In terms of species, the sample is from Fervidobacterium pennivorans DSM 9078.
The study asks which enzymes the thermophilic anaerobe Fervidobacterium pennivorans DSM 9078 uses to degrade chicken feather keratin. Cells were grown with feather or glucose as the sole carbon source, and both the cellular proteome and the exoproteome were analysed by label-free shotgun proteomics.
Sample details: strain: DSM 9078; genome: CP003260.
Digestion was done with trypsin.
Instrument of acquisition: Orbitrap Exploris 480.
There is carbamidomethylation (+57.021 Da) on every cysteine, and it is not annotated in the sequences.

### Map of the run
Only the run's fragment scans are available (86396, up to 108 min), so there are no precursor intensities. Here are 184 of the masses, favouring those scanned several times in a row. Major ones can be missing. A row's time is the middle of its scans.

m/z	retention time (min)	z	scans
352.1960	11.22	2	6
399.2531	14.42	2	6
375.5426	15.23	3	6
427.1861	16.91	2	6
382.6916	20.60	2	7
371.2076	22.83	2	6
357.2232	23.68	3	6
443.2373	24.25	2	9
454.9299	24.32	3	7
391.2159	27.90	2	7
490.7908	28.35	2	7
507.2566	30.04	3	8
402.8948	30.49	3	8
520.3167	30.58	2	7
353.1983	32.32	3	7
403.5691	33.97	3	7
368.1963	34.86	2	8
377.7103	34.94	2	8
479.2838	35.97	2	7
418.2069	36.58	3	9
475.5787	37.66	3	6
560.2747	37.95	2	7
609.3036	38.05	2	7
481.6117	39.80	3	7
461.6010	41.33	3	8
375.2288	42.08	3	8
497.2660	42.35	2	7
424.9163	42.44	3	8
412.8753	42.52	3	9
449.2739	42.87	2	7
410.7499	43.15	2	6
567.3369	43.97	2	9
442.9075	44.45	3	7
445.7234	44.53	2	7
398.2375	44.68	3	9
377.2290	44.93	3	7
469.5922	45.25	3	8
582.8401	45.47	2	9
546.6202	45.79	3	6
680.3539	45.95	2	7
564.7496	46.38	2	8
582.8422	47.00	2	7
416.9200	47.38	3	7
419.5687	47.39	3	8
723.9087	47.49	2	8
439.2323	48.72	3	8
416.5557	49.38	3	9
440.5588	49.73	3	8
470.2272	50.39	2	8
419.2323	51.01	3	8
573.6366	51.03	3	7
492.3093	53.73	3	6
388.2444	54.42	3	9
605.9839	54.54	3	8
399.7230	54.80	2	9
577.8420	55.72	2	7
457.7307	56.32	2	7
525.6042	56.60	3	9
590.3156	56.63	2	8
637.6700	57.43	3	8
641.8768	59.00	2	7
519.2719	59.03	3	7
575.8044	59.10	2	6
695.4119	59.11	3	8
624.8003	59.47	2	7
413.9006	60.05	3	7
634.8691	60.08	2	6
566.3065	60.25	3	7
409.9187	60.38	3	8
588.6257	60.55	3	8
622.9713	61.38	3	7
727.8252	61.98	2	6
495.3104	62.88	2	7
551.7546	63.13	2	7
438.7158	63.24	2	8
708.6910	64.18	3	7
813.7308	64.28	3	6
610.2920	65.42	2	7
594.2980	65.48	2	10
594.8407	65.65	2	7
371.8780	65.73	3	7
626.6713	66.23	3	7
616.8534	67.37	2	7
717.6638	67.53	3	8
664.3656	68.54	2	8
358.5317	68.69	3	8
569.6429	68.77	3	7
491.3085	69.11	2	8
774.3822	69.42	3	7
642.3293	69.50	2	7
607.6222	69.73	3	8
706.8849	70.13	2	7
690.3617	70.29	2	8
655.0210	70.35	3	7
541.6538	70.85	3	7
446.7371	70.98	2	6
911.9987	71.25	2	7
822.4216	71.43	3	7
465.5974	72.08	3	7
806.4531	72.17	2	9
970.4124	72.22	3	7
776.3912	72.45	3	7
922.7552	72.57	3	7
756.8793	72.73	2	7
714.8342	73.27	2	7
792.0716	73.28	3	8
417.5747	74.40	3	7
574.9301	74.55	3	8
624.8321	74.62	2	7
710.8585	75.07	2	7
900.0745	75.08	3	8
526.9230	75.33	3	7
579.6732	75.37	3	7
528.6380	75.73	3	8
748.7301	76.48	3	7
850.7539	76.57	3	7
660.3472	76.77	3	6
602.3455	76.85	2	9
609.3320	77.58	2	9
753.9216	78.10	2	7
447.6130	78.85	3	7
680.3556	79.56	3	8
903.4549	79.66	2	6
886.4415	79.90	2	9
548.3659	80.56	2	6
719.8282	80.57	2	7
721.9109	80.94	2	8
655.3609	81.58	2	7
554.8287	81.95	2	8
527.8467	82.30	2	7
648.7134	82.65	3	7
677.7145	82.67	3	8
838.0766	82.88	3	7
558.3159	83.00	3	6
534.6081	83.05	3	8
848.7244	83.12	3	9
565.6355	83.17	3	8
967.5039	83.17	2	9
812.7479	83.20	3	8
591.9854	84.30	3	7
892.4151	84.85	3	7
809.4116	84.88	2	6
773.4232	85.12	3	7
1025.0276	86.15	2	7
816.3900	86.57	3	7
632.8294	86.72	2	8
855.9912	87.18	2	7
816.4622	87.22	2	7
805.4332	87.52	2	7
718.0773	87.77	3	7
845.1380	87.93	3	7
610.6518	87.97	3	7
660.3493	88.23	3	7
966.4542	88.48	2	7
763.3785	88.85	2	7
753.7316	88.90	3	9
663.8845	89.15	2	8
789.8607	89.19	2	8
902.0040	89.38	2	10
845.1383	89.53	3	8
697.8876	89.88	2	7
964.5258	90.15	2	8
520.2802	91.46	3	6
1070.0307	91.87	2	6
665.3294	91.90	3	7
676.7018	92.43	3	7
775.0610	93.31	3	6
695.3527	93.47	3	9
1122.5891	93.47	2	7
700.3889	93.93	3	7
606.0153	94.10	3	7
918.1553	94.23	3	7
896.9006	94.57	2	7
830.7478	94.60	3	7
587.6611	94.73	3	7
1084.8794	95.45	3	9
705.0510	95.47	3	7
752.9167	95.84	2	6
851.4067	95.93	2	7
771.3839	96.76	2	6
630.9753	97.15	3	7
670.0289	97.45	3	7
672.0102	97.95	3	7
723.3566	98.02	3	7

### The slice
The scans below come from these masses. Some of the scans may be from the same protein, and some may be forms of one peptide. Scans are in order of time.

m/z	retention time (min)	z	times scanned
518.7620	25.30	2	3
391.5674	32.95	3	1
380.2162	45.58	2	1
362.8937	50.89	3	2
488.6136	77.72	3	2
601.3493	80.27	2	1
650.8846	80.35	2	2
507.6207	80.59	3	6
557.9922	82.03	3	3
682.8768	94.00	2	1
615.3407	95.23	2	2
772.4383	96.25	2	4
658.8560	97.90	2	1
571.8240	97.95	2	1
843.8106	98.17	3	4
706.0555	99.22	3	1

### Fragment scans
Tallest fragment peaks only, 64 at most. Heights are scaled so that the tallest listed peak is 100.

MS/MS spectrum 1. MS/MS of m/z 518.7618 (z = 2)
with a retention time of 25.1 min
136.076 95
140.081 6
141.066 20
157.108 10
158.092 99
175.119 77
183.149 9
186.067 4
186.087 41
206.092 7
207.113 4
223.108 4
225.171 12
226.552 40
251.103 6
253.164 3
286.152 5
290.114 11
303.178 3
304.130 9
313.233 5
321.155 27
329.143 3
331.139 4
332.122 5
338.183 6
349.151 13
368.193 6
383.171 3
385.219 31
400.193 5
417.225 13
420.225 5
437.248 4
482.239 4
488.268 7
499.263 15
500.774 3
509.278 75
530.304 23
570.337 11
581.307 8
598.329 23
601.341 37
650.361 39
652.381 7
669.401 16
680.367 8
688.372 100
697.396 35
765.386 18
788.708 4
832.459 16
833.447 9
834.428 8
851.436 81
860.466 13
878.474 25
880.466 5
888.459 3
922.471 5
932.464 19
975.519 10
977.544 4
Top candidate: NAYSALNQR - 0.99
Labelled peaks: 175.119: y1+, 303.178: y2+, 530.304: y4+, 601.341: y5+, 688.372: y6+, 851.436: y7+, 922.471: y8+, 186.087: b2+, 349.151: b3+, 157.108: y1-H2O+, 286.152: y2-NH3+, 400.193: y3-NH3+, 331.139: b3-H2O+, 332.122: b3-NH3+, 158.092: a2+, 321.155: a3+, 223.108: internal YS-CO, 251.103: internal YS, 136.076: Imm-Y
Probable second peptide in the scan: RLDNVVYR/2 at m/z 517.79, with 338.183: y2+, 385.219: b3+, 437.248: y3+, 499.263: b4+, 598.329: b5+, 650.361: y5+, 697.396: b6+, 765.386: y6+, 860.466: b7+, 878.474: y7+

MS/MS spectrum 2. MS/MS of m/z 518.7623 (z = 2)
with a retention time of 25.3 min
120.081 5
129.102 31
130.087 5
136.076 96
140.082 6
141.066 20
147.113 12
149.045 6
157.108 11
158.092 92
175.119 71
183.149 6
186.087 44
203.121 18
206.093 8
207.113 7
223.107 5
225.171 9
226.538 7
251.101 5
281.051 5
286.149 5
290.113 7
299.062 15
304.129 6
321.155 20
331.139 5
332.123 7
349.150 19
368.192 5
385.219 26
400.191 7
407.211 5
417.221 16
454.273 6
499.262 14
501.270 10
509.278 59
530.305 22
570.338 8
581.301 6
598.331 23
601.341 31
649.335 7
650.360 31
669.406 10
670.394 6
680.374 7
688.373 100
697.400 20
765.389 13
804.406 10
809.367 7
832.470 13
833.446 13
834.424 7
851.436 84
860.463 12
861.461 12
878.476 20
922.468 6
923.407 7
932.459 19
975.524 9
The same precursor as scan 1 and at about the same time. The peaks in common include scan 1's b2+, b3+, y1+, y4+, y5+, y6+, y7+ and y8+.
Top candidate: NAYSALNQR - 0.99
Labelled peaks: 175.119: y1+, 417.221: y3+, 530.305: y4+, 601.341: y5+, 688.373: y6+, 851.436: y7+, 922.468: y8+, 186.087: b2+, 349.150: b3+, 157.108: y1-H2O+, 286.149: y2-NH3+, 400.191: y3-NH3+, 331.139: b3-H2O+, 332.123: b3-NH3+, 158.092: a2+, 321.155: a3+, 223.107: internal YS-CO, 251.101: internal YS, 136.076: Imm-Y
Probable second peptide in the scan: RLDNVVYR/2 at m/z 517.79, with 385.219: b3+, 499.262: b4+, 598.331: b5+, 650.360: y5+, 697.400: b6+, 765.389: y6+, 860.463: b7+, 878.476: y7+

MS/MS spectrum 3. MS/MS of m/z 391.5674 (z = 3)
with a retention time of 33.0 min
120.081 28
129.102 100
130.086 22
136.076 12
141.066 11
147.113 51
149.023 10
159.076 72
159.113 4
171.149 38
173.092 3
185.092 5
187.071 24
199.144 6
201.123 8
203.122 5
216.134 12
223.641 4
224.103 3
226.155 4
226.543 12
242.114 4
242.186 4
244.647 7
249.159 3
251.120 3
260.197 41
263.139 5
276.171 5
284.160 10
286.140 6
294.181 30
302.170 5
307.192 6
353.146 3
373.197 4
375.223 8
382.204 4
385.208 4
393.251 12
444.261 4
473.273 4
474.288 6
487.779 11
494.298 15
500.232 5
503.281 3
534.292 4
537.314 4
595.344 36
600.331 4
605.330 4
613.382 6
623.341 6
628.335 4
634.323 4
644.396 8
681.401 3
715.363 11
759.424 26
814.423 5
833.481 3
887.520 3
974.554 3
Top candidate: VVSKDGLVDIK - 0.99
Labelled peaks: 147.113: y1+, 260.197: y2+, 375.223: y3+, 474.288: y4+, 644.396: y6+, 759.424: y7+, 887.520: y8+, 444.261: y8++, 974.554: y9+, 487.779: y9++, 537.314: y10++, 199.144: b2+, 129.102: y1-H2O+, 130.086: y1-NH3+, 242.186: y2-H2O+, 171.149: a2+, 286.140: internal DGL, 385.208: internal DGLV

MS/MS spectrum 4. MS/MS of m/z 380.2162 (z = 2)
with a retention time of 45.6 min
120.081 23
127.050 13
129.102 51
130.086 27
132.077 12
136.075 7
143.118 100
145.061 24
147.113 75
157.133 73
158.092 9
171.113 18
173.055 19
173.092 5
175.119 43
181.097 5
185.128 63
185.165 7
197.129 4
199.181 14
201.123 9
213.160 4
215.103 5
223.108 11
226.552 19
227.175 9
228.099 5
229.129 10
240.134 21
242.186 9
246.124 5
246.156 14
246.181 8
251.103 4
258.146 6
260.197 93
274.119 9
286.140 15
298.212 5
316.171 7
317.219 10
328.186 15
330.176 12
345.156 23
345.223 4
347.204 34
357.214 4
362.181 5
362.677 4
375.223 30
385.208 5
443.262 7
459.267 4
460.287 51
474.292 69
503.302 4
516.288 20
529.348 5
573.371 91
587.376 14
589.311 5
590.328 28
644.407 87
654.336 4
Relative to scan 3, this peptide measures about 413.26 Da lighter. Recurring here: that scan's y1+, y2+, y3+ and y4+.
Top candidate: DGLVDIK - 0.99
Labelled peaks: 147.113: y1+, 260.197: y2+, 375.223: y3+, 474.292: y4+, 587.376: y5+, 173.055: b2+, 286.140: b3+, 385.208: b4+, 129.102: y1-H2O+, 130.086: y1-NH3+, 242.186: y2-H2O+, 357.214: y3-H2O+, 145.061: a2+, 258.146: a3+, 328.186: internal LVD

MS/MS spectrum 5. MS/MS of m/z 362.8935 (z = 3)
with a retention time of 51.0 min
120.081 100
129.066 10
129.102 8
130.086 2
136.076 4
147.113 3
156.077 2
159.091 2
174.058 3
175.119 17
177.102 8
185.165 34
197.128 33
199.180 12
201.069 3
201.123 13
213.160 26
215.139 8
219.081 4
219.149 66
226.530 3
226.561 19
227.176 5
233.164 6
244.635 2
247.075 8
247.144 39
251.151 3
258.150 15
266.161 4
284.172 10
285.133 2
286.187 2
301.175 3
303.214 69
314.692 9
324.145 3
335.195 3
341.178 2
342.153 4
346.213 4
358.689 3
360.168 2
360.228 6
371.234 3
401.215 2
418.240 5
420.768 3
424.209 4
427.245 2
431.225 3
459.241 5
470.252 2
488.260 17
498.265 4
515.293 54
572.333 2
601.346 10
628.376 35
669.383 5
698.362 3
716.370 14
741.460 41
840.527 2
Top candidate: VFVILPDKR - 0.99
Labelled peaks: 175.119: y1+, 303.214: y2+, 418.240: y3+, 515.293: y4+, 258.150: y4++, 628.376: y5+, 314.692: y5++, 741.460: y6+, 371.234: y6++, 840.527: y7+, 420.768: y7++, 247.144: b2+, 346.213: b3+, 286.187: y2-NH3+, 401.215: y3-NH3+, 498.265: y4-NH3+, 219.149: a2+, 185.165: internal VI-CO, 199.180: internal IL-CO, 213.160: internal VI, 227.176: internal IL, 341.178: internal PDK, 360.228: internal FVI, 120.081: Imm-F

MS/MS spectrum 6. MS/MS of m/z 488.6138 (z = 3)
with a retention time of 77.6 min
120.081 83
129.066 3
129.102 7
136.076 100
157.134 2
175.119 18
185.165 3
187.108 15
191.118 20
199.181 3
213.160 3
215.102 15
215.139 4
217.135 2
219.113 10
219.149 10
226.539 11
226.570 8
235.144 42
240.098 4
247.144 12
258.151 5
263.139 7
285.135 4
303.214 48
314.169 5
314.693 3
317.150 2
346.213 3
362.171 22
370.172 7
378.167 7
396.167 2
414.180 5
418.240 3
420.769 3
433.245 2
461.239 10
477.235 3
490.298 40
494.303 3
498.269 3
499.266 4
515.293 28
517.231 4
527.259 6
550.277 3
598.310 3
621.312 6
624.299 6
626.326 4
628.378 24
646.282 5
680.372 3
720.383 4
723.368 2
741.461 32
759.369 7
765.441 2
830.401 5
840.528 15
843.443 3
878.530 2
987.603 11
Against scan 5, this peptide measures about 377.16 Da heavier. Shared peaks include that scan's y3+, y4+, y4++, y5+, y5++, y6+, y7+ and y7++. Shifted by that mass: that scan's b2+ to 624.299 (b5+ here), b3+ to 723.368 (b6+ here).
Top candidate: YVDVFVILPDKR - 0.99
Labelled peaks: 175.119: y1+, 303.214: y2+, 418.240: y3+, 515.293: y4+, 258.151: y4++, 628.378: y5+, 314.693: y5++, 741.461: y6+, 840.528: y7+, 420.769: y7++, 987.603: y8+, 494.303: y8++, 263.139: b2+, 378.167: b3+, 477.235: b4+, 624.299: b5+, 723.368: b6+, 498.269: y4-NH3+, 235.144: a2+, 185.165: internal VI-CO, 187.108: internal VD-CO, 213.160: internal VI, 215.102: internal VD, 219.149: internal VF-CO, 247.144: internal VF, 314.169: internal VDV, 346.213: internal VFV, 362.171: internal DVF, 461.239: internal VDVF, 120.081: Imm-F, 136.076: Imm-Y

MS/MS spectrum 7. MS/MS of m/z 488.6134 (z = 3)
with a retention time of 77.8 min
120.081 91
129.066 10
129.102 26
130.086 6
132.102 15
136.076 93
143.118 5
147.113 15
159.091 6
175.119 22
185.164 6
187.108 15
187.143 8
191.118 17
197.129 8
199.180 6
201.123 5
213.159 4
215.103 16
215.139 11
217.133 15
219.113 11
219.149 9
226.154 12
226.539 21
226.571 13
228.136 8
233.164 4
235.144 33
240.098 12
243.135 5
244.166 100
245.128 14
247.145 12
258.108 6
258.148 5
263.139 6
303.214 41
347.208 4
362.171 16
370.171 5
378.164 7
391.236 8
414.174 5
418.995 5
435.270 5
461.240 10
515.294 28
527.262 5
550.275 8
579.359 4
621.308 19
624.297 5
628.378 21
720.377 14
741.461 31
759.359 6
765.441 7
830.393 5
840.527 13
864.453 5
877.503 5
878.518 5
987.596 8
The same precursor as scan 6 and at about the same time. The peaks in common include that scan's y1+, y2+, y4+, y4++, y5+, y6+, y7+ and y8+.
Top candidate: YVDVFVILPDKR - 0.99
Labelled peaks: 175.119: y1+, 303.214: y2+, 515.294: y4+, 258.148: y4++, 628.378: y5+, 741.461: y6+, 840.527: y7+, 987.596: y8+, 263.139: b2+, 378.164: b3+, 624.297: b5+, 245.128: b2-H2O+, 235.144: a2+, 185.164: internal VI-CO, 187.108: internal VD-CO, 213.159: internal VI, 215.103: internal VD, 219.149: internal VF-CO, 247.145: internal VF, 362.171: internal DVF, 461.240: internal VDVF, 120.081: Imm-F, 136.076: Imm-Y

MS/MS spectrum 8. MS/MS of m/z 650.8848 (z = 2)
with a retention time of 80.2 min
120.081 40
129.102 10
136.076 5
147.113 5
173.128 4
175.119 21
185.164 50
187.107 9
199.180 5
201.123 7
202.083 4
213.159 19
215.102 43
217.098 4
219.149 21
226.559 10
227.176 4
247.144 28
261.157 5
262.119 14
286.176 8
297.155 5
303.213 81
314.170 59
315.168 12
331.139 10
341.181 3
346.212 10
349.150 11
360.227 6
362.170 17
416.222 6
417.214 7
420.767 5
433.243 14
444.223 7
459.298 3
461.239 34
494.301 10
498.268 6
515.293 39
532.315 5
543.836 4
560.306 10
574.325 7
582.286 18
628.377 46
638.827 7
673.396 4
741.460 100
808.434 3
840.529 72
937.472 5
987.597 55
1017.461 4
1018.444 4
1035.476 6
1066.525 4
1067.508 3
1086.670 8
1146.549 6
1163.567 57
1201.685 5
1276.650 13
Against scan 7, this peptide measures about 163.06 Da lighter. The peaks in common include that scan's y1+, y2+, y4+, y5+, y6+, y7+ and y8+. Moved by the same mass: scan 7's b3+ to 215.102 (b2+ here), b5+ to 461.239 (b4+ here).
Top candidate: VDVFVILPDKR - 0.99
Labelled peaks: 175.119: y1+, 303.213: y2+, 515.293: y4+, 628.377: y5+, 741.460: y6+, 840.529: y7+, 420.767: y7++, 987.597: y8+, 494.301: y8++, 1086.670: y9+, 543.836: y9++, 1201.685: y10+, 215.102: b2+, 314.170: b3+, 461.239: b4+, 560.306: b5+, 673.396: b6+, 498.268: y4-NH3+, 187.107: a2+, 286.176: a3+, 433.243: a4+, 532.315: a5+, 185.164: internal VI-CO, 199.180: internal IL-CO, 213.159: internal VI, 219.149: internal VF-CO, 227.176: internal IL, 247.144: internal VF, 341.181: internal PDK, 346.212: internal VFV, 360.227: internal FVI, 362.170: internal DVF, 459.298: internal VFVI, 120.081: Imm-F

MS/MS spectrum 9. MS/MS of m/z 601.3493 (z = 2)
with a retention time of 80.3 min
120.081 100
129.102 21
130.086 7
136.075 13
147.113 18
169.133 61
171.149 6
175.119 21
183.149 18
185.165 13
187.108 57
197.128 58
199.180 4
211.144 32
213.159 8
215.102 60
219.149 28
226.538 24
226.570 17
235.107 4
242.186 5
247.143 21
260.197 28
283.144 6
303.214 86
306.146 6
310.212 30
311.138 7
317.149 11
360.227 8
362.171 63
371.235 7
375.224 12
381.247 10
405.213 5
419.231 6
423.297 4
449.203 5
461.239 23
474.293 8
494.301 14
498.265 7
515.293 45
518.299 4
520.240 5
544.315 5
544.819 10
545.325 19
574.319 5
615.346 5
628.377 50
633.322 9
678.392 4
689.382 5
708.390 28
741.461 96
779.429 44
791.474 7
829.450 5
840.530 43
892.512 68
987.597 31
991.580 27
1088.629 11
Against scan 8, the neutral mass is about 99.07 Da lighter. The peaks in common include scan 8's y1+, y2+, y4+, y5+, y6+, y7+, y8+ and y8++. Moved by the same mass, divided by the ion's charge: that scan's b3+ to 215.102 (b2+ here), b4+ to 362.171 (b3+ here), b5+ to 461.239 (b4+ here), b6+ to 574.319 (b5+ here), y7++ to 371.235 (y6++ here).
Top candidate: DVFVILPDKR - 0.99
Labelled peaks: 175.119: y1+, 303.214: y2+, 515.293: y4+, 628.377: y5+, 741.461: y6+, 371.235: y6++, 840.530: y7+, 987.597: y8+, 494.301: y8++, 215.102: b2+, 362.171: b3+, 461.239: b4+, 574.319: b5+, 498.265: y4-NH3+, 187.108: a2+, 183.149: internal LP-CO, 185.165: internal VI-CO, 211.144: internal LP, 213.159: internal VI, 219.149: internal VF-CO, 247.143: internal VF, 360.227: internal FVI, 423.297: internal VILP, 120.081: Imm-F

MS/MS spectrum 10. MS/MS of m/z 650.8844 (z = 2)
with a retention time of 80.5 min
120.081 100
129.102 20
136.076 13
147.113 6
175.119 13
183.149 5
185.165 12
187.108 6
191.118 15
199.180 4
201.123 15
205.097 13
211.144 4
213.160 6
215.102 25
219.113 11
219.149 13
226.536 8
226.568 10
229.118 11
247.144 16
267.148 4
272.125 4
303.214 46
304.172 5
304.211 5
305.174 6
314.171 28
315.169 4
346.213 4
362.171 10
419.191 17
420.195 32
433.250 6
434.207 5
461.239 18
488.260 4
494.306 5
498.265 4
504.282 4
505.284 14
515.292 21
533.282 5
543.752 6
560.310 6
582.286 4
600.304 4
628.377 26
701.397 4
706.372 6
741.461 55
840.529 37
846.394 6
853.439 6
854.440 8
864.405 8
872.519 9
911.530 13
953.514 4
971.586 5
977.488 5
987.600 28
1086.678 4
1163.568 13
The same precursor as scan 8 and at about the same time. The peaks in common include scan 8's y1+, y2+, y4+, y5+, y6+, y7+, y8+ and y8++.
Top candidate: VDVFVILPDKR - 0.99
Labelled peaks: 175.119: y1+, 303.214: y2+, 515.292: y4+, 628.377: y5+, 741.461: y6+, 840.529: y7+, 987.600: y8+, 494.306: y8++, 215.102: b2+, 314.171: b3+, 461.239: b4+, 560.310: b5+, 498.265: y4-NH3+, 187.108: a2+, 183.149: internal LP-CO, 185.165: internal VI-CO, 211.144: internal LP, 213.160: internal VI, 219.149: internal VF-CO, 247.144: internal VF, 346.213: internal VFV, 362.171: internal DVF, 120.081: Imm-F

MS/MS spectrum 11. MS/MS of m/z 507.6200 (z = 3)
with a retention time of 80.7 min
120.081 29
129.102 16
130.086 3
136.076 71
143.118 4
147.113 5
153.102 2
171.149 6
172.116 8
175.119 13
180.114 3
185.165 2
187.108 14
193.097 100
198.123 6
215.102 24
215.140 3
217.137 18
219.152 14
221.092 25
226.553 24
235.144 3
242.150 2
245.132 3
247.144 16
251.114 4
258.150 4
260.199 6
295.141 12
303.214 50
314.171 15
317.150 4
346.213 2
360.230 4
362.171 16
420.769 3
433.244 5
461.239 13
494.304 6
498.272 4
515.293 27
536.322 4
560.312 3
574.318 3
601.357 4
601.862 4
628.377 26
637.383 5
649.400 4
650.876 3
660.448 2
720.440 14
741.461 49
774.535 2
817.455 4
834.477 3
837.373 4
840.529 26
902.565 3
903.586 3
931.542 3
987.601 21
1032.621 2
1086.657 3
Relative to scan 6, this peptide measures about 57.02 Da heavier. Recurring here: that scan's y4+, y4++, y5+, y6+, y7+, y7++, y8+ and y8++.
Top candidate: GYVDVFVILPDKR - 0.99
Labelled peaks: 175.119: y1+, 303.214: y2+, 515.293: y4+, 258.150: y4++, 628.377: y5+, 741.461: y6+, 840.529: y7+, 420.769: y7++, 987.601: y8+, 494.304: y8++, 1086.657: y9+, 601.357: y10++, 221.092: b2+, 498.272: y4-NH3+, 193.097: a2+, 187.108: internal VD-CO, 215.102: internal VD, 247.144: internal VF, 314.171: internal VDV, 346.213: internal VFV, 360.230: internal FVI, 362.171: internal DVF, 461.239: internal VDVF, 120.081: Imm-F, 136.076: Imm-Y, 601.862: y10++ 13C

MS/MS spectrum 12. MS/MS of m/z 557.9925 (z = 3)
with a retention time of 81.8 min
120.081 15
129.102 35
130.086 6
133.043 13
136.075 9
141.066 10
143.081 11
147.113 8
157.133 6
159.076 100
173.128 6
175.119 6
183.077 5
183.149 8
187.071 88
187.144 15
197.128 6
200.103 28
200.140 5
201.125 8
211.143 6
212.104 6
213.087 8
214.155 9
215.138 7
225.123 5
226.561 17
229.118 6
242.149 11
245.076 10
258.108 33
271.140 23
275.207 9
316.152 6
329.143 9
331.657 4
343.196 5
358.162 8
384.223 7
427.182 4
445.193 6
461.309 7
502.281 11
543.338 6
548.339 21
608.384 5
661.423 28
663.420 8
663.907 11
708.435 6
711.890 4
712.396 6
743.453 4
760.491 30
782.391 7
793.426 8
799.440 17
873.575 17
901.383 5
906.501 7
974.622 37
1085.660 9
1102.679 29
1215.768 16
Top candidate: DAAAQIQTLVLSSVKK - 0.99
Labelled peaks: 147.113: y1+, 275.207: y2+, 461.309: y4+, 548.339: y5+, 661.423: y6+, 760.491: y7+, 873.575: y8+, 974.622: y9+, 1102.679: y10+, 1215.768: y11+, 608.384: y11++, 743.453: y14++, 187.071: b2+, 258.108: b3+, 329.143: b4+, 129.102: y1-H2O+, 130.086: y1-NH3+, 1085.660: y10-NH3+, 663.907: y12-NH3++, 159.076: a2+, 143.081: internal AA, 173.128: internal LS-CO, 187.144: internal TL-CO, 197.128: internal TL-H2O, 200.103: internal AQ, 201.125: internal LS, 214.155: internal QI-CO, 215.138: internal TL, 242.149: internal QI, 271.140: internal AAQ, 343.196: internal IQT, 384.223: internal AAQI

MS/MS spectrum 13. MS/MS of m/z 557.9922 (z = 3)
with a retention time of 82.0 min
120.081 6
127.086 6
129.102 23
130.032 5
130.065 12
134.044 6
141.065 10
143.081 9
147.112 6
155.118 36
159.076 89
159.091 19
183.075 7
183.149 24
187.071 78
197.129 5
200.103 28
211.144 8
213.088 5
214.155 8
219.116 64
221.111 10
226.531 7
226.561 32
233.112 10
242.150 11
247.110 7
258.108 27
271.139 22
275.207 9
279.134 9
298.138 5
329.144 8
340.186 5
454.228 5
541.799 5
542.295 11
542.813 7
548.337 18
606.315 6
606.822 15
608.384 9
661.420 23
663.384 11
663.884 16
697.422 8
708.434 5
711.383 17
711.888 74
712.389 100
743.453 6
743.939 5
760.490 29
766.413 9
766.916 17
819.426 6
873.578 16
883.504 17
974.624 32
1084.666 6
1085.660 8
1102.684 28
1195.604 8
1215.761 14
The same precursor as scan 12 and at about the same time. The peaks in common include scan 12's y6+, y7+, y8+, y9+, y10+, y11+, y11++ and y14++.
Top candidate: DAAAQIQTLVLSSVKK - 0.99
Labelled peaks: 147.112: y1+, 275.207: y2+, 548.337: y5+, 661.420: y6+, 760.490: y7+, 873.578: y8+, 974.624: y9+, 1102.684: y10+, 1215.761: y11+, 608.384: y11++, 743.453: y14++, 187.071: b2+, 258.108: b3+, 329.144: b4+, 129.102: y1-H2O+, 1084.666: y10-H2O+, 1085.660: y10-NH3+, 159.076: a2+, 271.139: internal AAQ

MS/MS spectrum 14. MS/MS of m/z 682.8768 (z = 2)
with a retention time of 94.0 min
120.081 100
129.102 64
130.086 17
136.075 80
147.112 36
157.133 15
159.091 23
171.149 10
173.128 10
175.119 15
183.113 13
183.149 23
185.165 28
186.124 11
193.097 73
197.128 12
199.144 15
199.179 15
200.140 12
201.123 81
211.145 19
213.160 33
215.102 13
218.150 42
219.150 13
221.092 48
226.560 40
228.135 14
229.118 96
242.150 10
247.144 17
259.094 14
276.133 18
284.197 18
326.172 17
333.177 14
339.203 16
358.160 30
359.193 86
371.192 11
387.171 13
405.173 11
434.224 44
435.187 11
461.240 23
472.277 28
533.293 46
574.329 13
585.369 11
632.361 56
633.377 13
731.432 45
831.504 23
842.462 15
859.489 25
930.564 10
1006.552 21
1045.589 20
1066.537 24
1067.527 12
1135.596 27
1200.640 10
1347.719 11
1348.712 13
Compared with scan 11, this peptide measures about 156.10 Da lighter. Recurring here: scan 11's b2+. Moved by the same mass: scan 11's y2+ to 147.112 (y1+ here), y4+ to 359.193 (y3+ here), y5+ to 472.277 (y4+ here), y8+ to 831.504 (y7+ here), y9+ to 930.564 (y8+ here).
Top candidate: GYVDVFVILPDK - 0.99
Labelled peaks: 147.112: y1+, 359.193: y3+, 472.277: y4+, 831.504: y7+, 930.564: y8+, 1045.589: y9+, 221.092: b2+, 435.187: b4+, 1006.552: b9+, 129.102: y1-H2O+, 130.086: y1-NH3+, 1200.640: b11-H2O+, 193.097: a2+, 326.172: internal LPD, 461.240: internal VDVF, 120.081: Imm-F, 136.075: Imm-Y

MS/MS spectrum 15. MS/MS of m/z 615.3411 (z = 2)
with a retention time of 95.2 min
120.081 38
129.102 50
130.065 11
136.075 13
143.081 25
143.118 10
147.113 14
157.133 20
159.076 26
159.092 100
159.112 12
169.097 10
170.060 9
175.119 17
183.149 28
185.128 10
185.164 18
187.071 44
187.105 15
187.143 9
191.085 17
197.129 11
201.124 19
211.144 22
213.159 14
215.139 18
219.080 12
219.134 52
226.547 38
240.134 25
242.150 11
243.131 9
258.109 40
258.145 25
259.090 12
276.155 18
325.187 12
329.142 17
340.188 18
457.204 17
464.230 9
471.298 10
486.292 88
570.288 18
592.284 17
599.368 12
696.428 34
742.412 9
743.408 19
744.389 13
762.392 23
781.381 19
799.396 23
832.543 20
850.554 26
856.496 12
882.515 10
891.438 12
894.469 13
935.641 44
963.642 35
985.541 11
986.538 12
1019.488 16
Relative to scan 13, this peptide measures about 442.29 Da lighter. The peaks in common include scan 13's b2+, b3+ and b4+. Shifted by that mass: that scan's y6+ to 219.134 (y2+ here).
Top candidate: DAAAQIQTLVLS - 0.99
Labelled peaks: 219.134: y2+, 187.071: b2+, 258.109: b3+, 329.142: b4+, 457.204: b5+, 570.288: b6+, 799.396: b8+, 201.124: y2-H2O+, 781.381: b8-H2O+, 894.469: b9-H2O+, 159.076: a2+

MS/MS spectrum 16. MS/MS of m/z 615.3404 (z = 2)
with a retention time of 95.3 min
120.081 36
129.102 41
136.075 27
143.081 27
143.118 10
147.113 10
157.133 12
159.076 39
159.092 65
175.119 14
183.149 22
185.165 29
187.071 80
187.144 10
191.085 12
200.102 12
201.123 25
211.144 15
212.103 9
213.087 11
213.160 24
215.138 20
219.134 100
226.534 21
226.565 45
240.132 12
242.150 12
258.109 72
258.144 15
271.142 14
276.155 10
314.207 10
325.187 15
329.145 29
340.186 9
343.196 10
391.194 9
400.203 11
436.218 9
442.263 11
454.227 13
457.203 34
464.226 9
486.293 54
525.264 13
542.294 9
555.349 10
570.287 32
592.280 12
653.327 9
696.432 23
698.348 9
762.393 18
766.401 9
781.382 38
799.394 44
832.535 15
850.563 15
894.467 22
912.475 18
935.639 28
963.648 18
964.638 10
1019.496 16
Same precursor as scan 15 and at about the same time. Recurring here: scan 15's b2+, b3+, b4+, b5+, b6+, b8+ and y2+.
Top candidate: DAAAQIQTLVLS - 0.99
Labelled peaks: 219.134: y2+, 187.071: b2+, 258.109: b3+, 329.145: b4+, 457.203: b5+, 570.287: b6+, 698.348: b7+, 799.394: b8+, 912.475: b9+, 201.123: y2-H2O+, 781.382: b8-H2O+, 894.467: b9-H2O+, 159.076: a2+, 542.294: a6+, 271.142: internal AAQ, 314.207: internal TLV, 325.187: internal IQT-H2O, 343.196: internal IQT, 442.263: internal QTLV

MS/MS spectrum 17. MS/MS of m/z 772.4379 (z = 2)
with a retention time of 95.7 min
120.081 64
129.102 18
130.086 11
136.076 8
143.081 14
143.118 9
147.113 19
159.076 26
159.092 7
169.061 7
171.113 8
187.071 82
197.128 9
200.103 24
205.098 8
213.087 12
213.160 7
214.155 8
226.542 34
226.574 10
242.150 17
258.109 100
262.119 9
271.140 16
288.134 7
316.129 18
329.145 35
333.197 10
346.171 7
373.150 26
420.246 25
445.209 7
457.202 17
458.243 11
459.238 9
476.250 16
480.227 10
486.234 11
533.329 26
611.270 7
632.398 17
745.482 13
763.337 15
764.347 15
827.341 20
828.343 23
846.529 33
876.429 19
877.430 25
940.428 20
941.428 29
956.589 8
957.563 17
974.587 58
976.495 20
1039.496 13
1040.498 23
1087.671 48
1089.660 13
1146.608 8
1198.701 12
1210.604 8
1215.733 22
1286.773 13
Compared with scan 13, this peptide measures about 128.09 Da lighter. Recurring here: that scan's b2+, b3+, b4+ and y1+. Moved by the same mass: scan 13's y5+ to 420.246 (y4+ here), y6+ to 533.329 (y5+ here), y7+ to 632.398 (y6+ here), y8+ to 745.482 (y7+ here), y9+ to 846.529 (y8+ here).
Top candidate: DAAAQIQTLVLSSVK - 0.99
Labelled peaks: 147.113: y1+, 420.246: y4+, 533.329: y5+, 632.398: y6+, 745.482: y7+, 846.529: y8+, 974.587: y9+, 1087.671: y10+, 1215.733: y11+, 1286.773: y12+, 187.071: b2+, 258.109: b3+, 329.145: b4+, 457.202: b5+, 129.102: y1-H2O+, 130.086: y1-NH3+, 957.563: y9-NH3+, 1198.701: y11-NH3+, 169.061: b2-H2O+, 159.076: a2+, 143.081: internal AA, 200.103: internal AQ, 213.160: internal LV, 214.155: internal QI-CO, 242.150: internal QI, 271.140: internal AAQ

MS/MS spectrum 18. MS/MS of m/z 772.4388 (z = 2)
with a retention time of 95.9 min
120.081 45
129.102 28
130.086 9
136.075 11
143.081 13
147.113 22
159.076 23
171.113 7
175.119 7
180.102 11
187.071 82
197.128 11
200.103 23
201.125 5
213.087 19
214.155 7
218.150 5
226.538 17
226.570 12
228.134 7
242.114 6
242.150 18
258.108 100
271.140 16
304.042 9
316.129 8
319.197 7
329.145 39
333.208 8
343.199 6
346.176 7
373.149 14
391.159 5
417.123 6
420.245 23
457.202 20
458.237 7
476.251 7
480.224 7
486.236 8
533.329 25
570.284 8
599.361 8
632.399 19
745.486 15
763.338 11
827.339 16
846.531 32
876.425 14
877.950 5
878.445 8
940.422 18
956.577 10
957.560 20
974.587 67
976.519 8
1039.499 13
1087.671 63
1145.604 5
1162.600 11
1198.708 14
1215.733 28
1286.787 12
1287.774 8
Same precursor as scan 17 and at about the same time. The peaks in common include that scan's y4+, y5+, y6+, y7+, y8+, y9+, y10+ and y11+.
Top candidate: DAAAQIQTLVLSSVK - 0.99
Labelled peaks: 147.113: y1+, 333.208: y3+, 420.245: y4+, 533.329: y5+, 632.399: y6+, 745.486: y7+, 846.531: y8+, 974.587: y9+, 1087.671: y10+, 1215.733: y11+, 187.071: b2+, 258.108: b3+, 329.145: b4+, 457.202: b5+, 570.284: b6+, 129.102: y1-H2O+, 130.086: y1-NH3+, 956.577: y9-H2O+, 957.560: y9-NH3+, 1198.708: y11-NH3+, 599.361: y11-H2O++, 159.076: a2+, 143.081: internal AA, 200.103: internal AQ, 201.125: internal LS, 214.155: internal QI-CO, 242.150: internal QI, 271.140: internal AAQ, 343.199: internal IQT

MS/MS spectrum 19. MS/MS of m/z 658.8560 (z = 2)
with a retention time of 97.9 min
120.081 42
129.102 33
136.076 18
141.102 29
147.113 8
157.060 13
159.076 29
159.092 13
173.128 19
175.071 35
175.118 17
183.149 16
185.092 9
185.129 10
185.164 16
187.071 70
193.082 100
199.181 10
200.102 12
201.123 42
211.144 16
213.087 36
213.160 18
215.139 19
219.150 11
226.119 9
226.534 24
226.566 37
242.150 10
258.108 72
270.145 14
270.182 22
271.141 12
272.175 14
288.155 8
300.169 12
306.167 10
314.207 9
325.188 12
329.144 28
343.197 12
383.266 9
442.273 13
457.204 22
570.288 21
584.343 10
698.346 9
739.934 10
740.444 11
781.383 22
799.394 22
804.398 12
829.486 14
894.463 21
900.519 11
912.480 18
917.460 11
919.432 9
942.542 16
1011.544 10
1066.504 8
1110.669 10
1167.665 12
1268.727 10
Relative to scan 15, this peptide measures about 87.03 Da heavier. Shared peaks include that scan's b2+, b3+, b4+, b5+, b6+ and b8+. Moved by the same mass: that scan's y2+ to 306.167 (y3+ here).
Top candidate: DAAAQIQTLVLSS - 0.99
Labelled peaks: 193.082: y2+, 306.167: y3+, 187.071: b2+, 258.108: b3+, 329.144: b4+, 457.204: b5+, 570.288: b6+, 698.346: b7+, 799.394: b8+, 912.480: b9+, 1011.544: b10+, 175.071: y2-H2O+, 288.155: y3-H2O+, 781.383: b8-H2O+, 894.463: b9-H2O+, 159.076: a2+, 271.141: internal AAQ, 314.207: internal TLV, 325.188: internal IQT-H2O, 343.197: internal IQT

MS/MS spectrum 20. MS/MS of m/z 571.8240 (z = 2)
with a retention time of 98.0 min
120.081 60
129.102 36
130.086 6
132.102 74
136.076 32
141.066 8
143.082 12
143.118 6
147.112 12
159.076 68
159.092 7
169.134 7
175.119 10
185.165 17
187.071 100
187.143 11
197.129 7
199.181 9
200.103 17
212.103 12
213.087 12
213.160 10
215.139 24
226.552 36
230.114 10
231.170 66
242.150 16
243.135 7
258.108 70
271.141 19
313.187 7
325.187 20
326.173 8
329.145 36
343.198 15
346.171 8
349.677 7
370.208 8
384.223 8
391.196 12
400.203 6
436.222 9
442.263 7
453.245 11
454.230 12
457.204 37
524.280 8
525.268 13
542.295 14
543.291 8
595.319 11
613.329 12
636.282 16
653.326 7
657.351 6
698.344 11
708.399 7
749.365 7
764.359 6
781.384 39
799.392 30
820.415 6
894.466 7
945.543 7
Relative to scan 16, this peptide measures about 87.03 Da lighter. The peaks in common include scan 16's b2+, b3+, b4+, b5+, b7+ and b8+. Moved by the same mass: scan 16's y2+ to 132.102 (y1+ here).
Top candidate: DAAAQIQTLVL - 0.99
Labelled peaks: 132.102: y1+, 231.170: y2+, 187.071: b2+, 258.108: b3+, 329.145: b4+, 457.204: b5+, 698.344: b7+, 799.392: b8+, 213.160: y2-H2O+, 781.384: b8-H2O+, 894.466: b9-H2O+, 159.076: a2+, 230.114: a3+, 143.082: internal AA, 187.143: internal TL-CO, 197.129: internal TL-H2O, 200.103: internal AQ, 215.139: internal TL, 242.150: internal QI, 271.141: internal AAQ, 313.187: internal AQI, 325.187: internal IQT-H2O, 343.198: internal IQT, 370.208: internal QIQ, 384.223: internal AAQI, 442.263: internal QTLV

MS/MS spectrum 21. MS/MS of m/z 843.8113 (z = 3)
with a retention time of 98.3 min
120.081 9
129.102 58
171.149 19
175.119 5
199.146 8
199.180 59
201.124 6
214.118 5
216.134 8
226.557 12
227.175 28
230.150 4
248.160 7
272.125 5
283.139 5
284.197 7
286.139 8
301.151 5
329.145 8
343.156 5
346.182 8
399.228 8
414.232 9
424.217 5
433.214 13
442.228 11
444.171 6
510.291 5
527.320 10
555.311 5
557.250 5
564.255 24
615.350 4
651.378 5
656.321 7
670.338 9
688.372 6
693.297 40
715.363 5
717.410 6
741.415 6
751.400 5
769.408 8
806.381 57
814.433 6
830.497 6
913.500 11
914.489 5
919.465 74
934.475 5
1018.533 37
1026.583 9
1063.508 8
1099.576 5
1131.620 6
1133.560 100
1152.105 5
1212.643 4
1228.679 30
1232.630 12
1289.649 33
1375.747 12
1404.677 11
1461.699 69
Top candidate: VVSKDGLVDIKFPSDVIENILTK - 0.90
Labelled peaks: 248.160: y2+, 717.410: y6+, 830.497: y7+, 1131.620: y10+, 1228.679: y11+, 1375.747: y12+, 688.372: y12++, 199.146: b2+, 913.500: b9+, 1026.583: b10+, 651.378: b12++, 129.102: y1-H2O+, 230.150: y2-H2O+, 171.149: a2+, 120.081: Imm-F
Probable second peptide in the scan: LLGDGVDVLLEMSGNR/2 at m/z 844.44, with 175.119: y1+, 227.175: b2+, 284.197: b3+, 346.182: y3+, 433.214: y4+, 555.311: b6+, 564.255: y5+, 670.338: b7+, 693.297: y6+, 769.408: b8+, 806.381: y7+, 919.465: y8+, 1018.533: y9+, 1133.560: y10+, 1232.630: y11+, 1289.649: y12+, 1404.677: y13+, 1461.699: y14+

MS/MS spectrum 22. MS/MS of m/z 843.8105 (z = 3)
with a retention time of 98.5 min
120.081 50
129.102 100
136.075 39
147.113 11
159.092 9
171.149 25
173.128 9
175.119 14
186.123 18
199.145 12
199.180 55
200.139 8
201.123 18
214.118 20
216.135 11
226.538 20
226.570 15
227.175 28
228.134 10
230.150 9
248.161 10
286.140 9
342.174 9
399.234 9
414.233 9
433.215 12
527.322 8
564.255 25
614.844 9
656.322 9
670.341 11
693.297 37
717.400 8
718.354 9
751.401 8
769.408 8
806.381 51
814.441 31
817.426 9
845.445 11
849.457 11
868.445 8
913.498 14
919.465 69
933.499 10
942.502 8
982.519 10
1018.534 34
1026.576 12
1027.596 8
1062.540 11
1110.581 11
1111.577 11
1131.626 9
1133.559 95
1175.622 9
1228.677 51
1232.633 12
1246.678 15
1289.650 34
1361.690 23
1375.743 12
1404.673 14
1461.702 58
The same precursor as scan 21 and at about the same time. The peaks in common include scan 21's b2+, b9+, b10+, y2+, y10+, y11+ and y12+.
Top candidate: VVSKDGLVDIKFPSDVIENILTK - 0.90
Labelled peaks: 147.113: y1+, 248.161: y2+, 1131.626: y10+, 1228.677: y11+, 614.844: y11++, 1375.743: y12+, 199.145: b2+, 913.498: b9+, 1026.576: b10+, 129.102: y1-H2O+, 230.150: y2-H2O+, 171.149: a2+, 120.081: Imm-F
Probable second peptide in the scan: LLGDGVDVLLEMSGNR/2 at m/z 844.44, with 175.119: y1+, 227.175: b2+, 433.215: y4+, 564.255: y5+, 670.341: b7+, 693.297: y6+, 769.408: b8+, 806.381: y7+, 919.465: y8+, 1018.534: y9+, 1133.559: y10+, 1232.633: y11+, 1289.650: y12+, 1404.673: y13+, 1461.702: y14+

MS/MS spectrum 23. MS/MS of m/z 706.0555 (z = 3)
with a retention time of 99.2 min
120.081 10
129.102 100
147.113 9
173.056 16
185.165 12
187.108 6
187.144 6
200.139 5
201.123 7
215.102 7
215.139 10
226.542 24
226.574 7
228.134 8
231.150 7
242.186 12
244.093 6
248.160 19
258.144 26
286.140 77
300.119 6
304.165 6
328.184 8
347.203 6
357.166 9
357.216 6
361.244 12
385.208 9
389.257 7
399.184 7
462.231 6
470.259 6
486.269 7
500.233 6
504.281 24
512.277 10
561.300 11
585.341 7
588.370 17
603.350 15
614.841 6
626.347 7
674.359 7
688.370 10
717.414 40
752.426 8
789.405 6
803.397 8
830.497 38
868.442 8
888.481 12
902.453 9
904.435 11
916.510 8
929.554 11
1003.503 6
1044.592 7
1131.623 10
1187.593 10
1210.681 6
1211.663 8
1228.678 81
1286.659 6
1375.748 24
Relative to scan 22, this peptide measures about 413.26 Da lighter. Recurring here: scan 22's y1+, y2+, y10+, y11+, y11++ and y12+. Shifted by that mass: scan 22's b9+ to 500.233 (b5+ here).
Top candidate: DGLVDIKFPSDVIENILTK - 0.99
Labelled peaks: 147.113: y1+, 248.160: y2+, 361.244: y3+, 588.370: y5+, 717.414: y6+, 830.497: y7+, 1044.592: y9+, 1131.623: y10+, 1228.678: y11+, 614.841: y11++, 1375.748: y12+, 688.370: y12++, 752.426: y13++, 173.056: b2+, 286.140: b3+, 385.208: b4+, 500.233: b5+, 888.481: b8+, 1187.593: b11+, 1286.659: b12+, 129.102: y1-H2O+, 258.144: a3+, 357.216: a4+, 187.108: internal VD-CO, 187.144: internal LT-CO, 200.139: internal NI-CO, 215.102: internal VD, 215.139: internal LT, 228.134: internal NI, 242.186: internal IK, 244.093: internal EN, 300.119: internal PSD, 328.184: internal LVD, 389.257: internal IKF, 399.184: internal PSDV, 470.259: internal IENI, 504.281: internal DIKF, 120.081: Imm-F

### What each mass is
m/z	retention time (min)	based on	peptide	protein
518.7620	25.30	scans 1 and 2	NAYSALNQR	Methyl-accepting chemotaxis protein (H9UAG4)
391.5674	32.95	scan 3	VVSKDGLVDIK	Methyl-accepting chemotaxis protein (H9UAG4)
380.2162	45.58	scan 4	DGLVDIK	Methyl-accepting chemotaxis protein (H9UAG4)
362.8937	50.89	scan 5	VFVILPDKR	Methyl-accepting chemotaxis protein (H9UAG4)
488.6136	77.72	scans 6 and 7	YVDVFVILPDKR	Methyl-accepting chemotaxis protein (H9UAG4)
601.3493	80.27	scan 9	DVFVILPDKR	Methyl-accepting chemotaxis protein (H9UAG4)
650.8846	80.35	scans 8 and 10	VDVFVILPDKR	Methyl-accepting chemotaxis protein (H9UAG4)
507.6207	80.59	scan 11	GYVDVFVILPDKR	Methyl-accepting chemotaxis protein (H9UAG4)
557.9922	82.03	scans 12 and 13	DAAAQIQTLVLSSVKK	Methyl-accepting chemotaxis protein (H9UAG4)
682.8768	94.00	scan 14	GYVDVFVILPDK	Methyl-accepting chemotaxis protein (H9UAG4)
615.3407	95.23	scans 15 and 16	DAAAQIQTLVLS	Methyl-accepting chemotaxis protein (H9UAG4)
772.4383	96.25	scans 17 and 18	DAAAQIQTLVLSSVK	Methyl-accepting chemotaxis protein (H9UAG4)
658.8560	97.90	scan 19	DAAAQIQTLVLSS	Methyl-accepting chemotaxis protein (H9UAG4)
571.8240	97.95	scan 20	DAAAQIQTLVL	Methyl-accepting chemotaxis protein (H9UAG4)
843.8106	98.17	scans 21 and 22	VVSKDGLVDIKFPSDVIENILTK	Methyl-accepting chemotaxis protein (H9UAG4)
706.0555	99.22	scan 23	DGLVDIKFPSDVIENILTK	Methyl-accepting chemotaxis protein (H9UAG4)

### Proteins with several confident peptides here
- Scans 1, 2, 3, 4, 5, 6, 7, 8, 9, 10, 11, 12, 13, 14, 15, 16, 17, 18, 19, 20, 21, 22 and 23: 16 peptides of Methyl-accepting chemotaxis protein (Ferpe_0367, H9UAG4). These scans cover residues 36-51 and 95-139 of its 662 residues.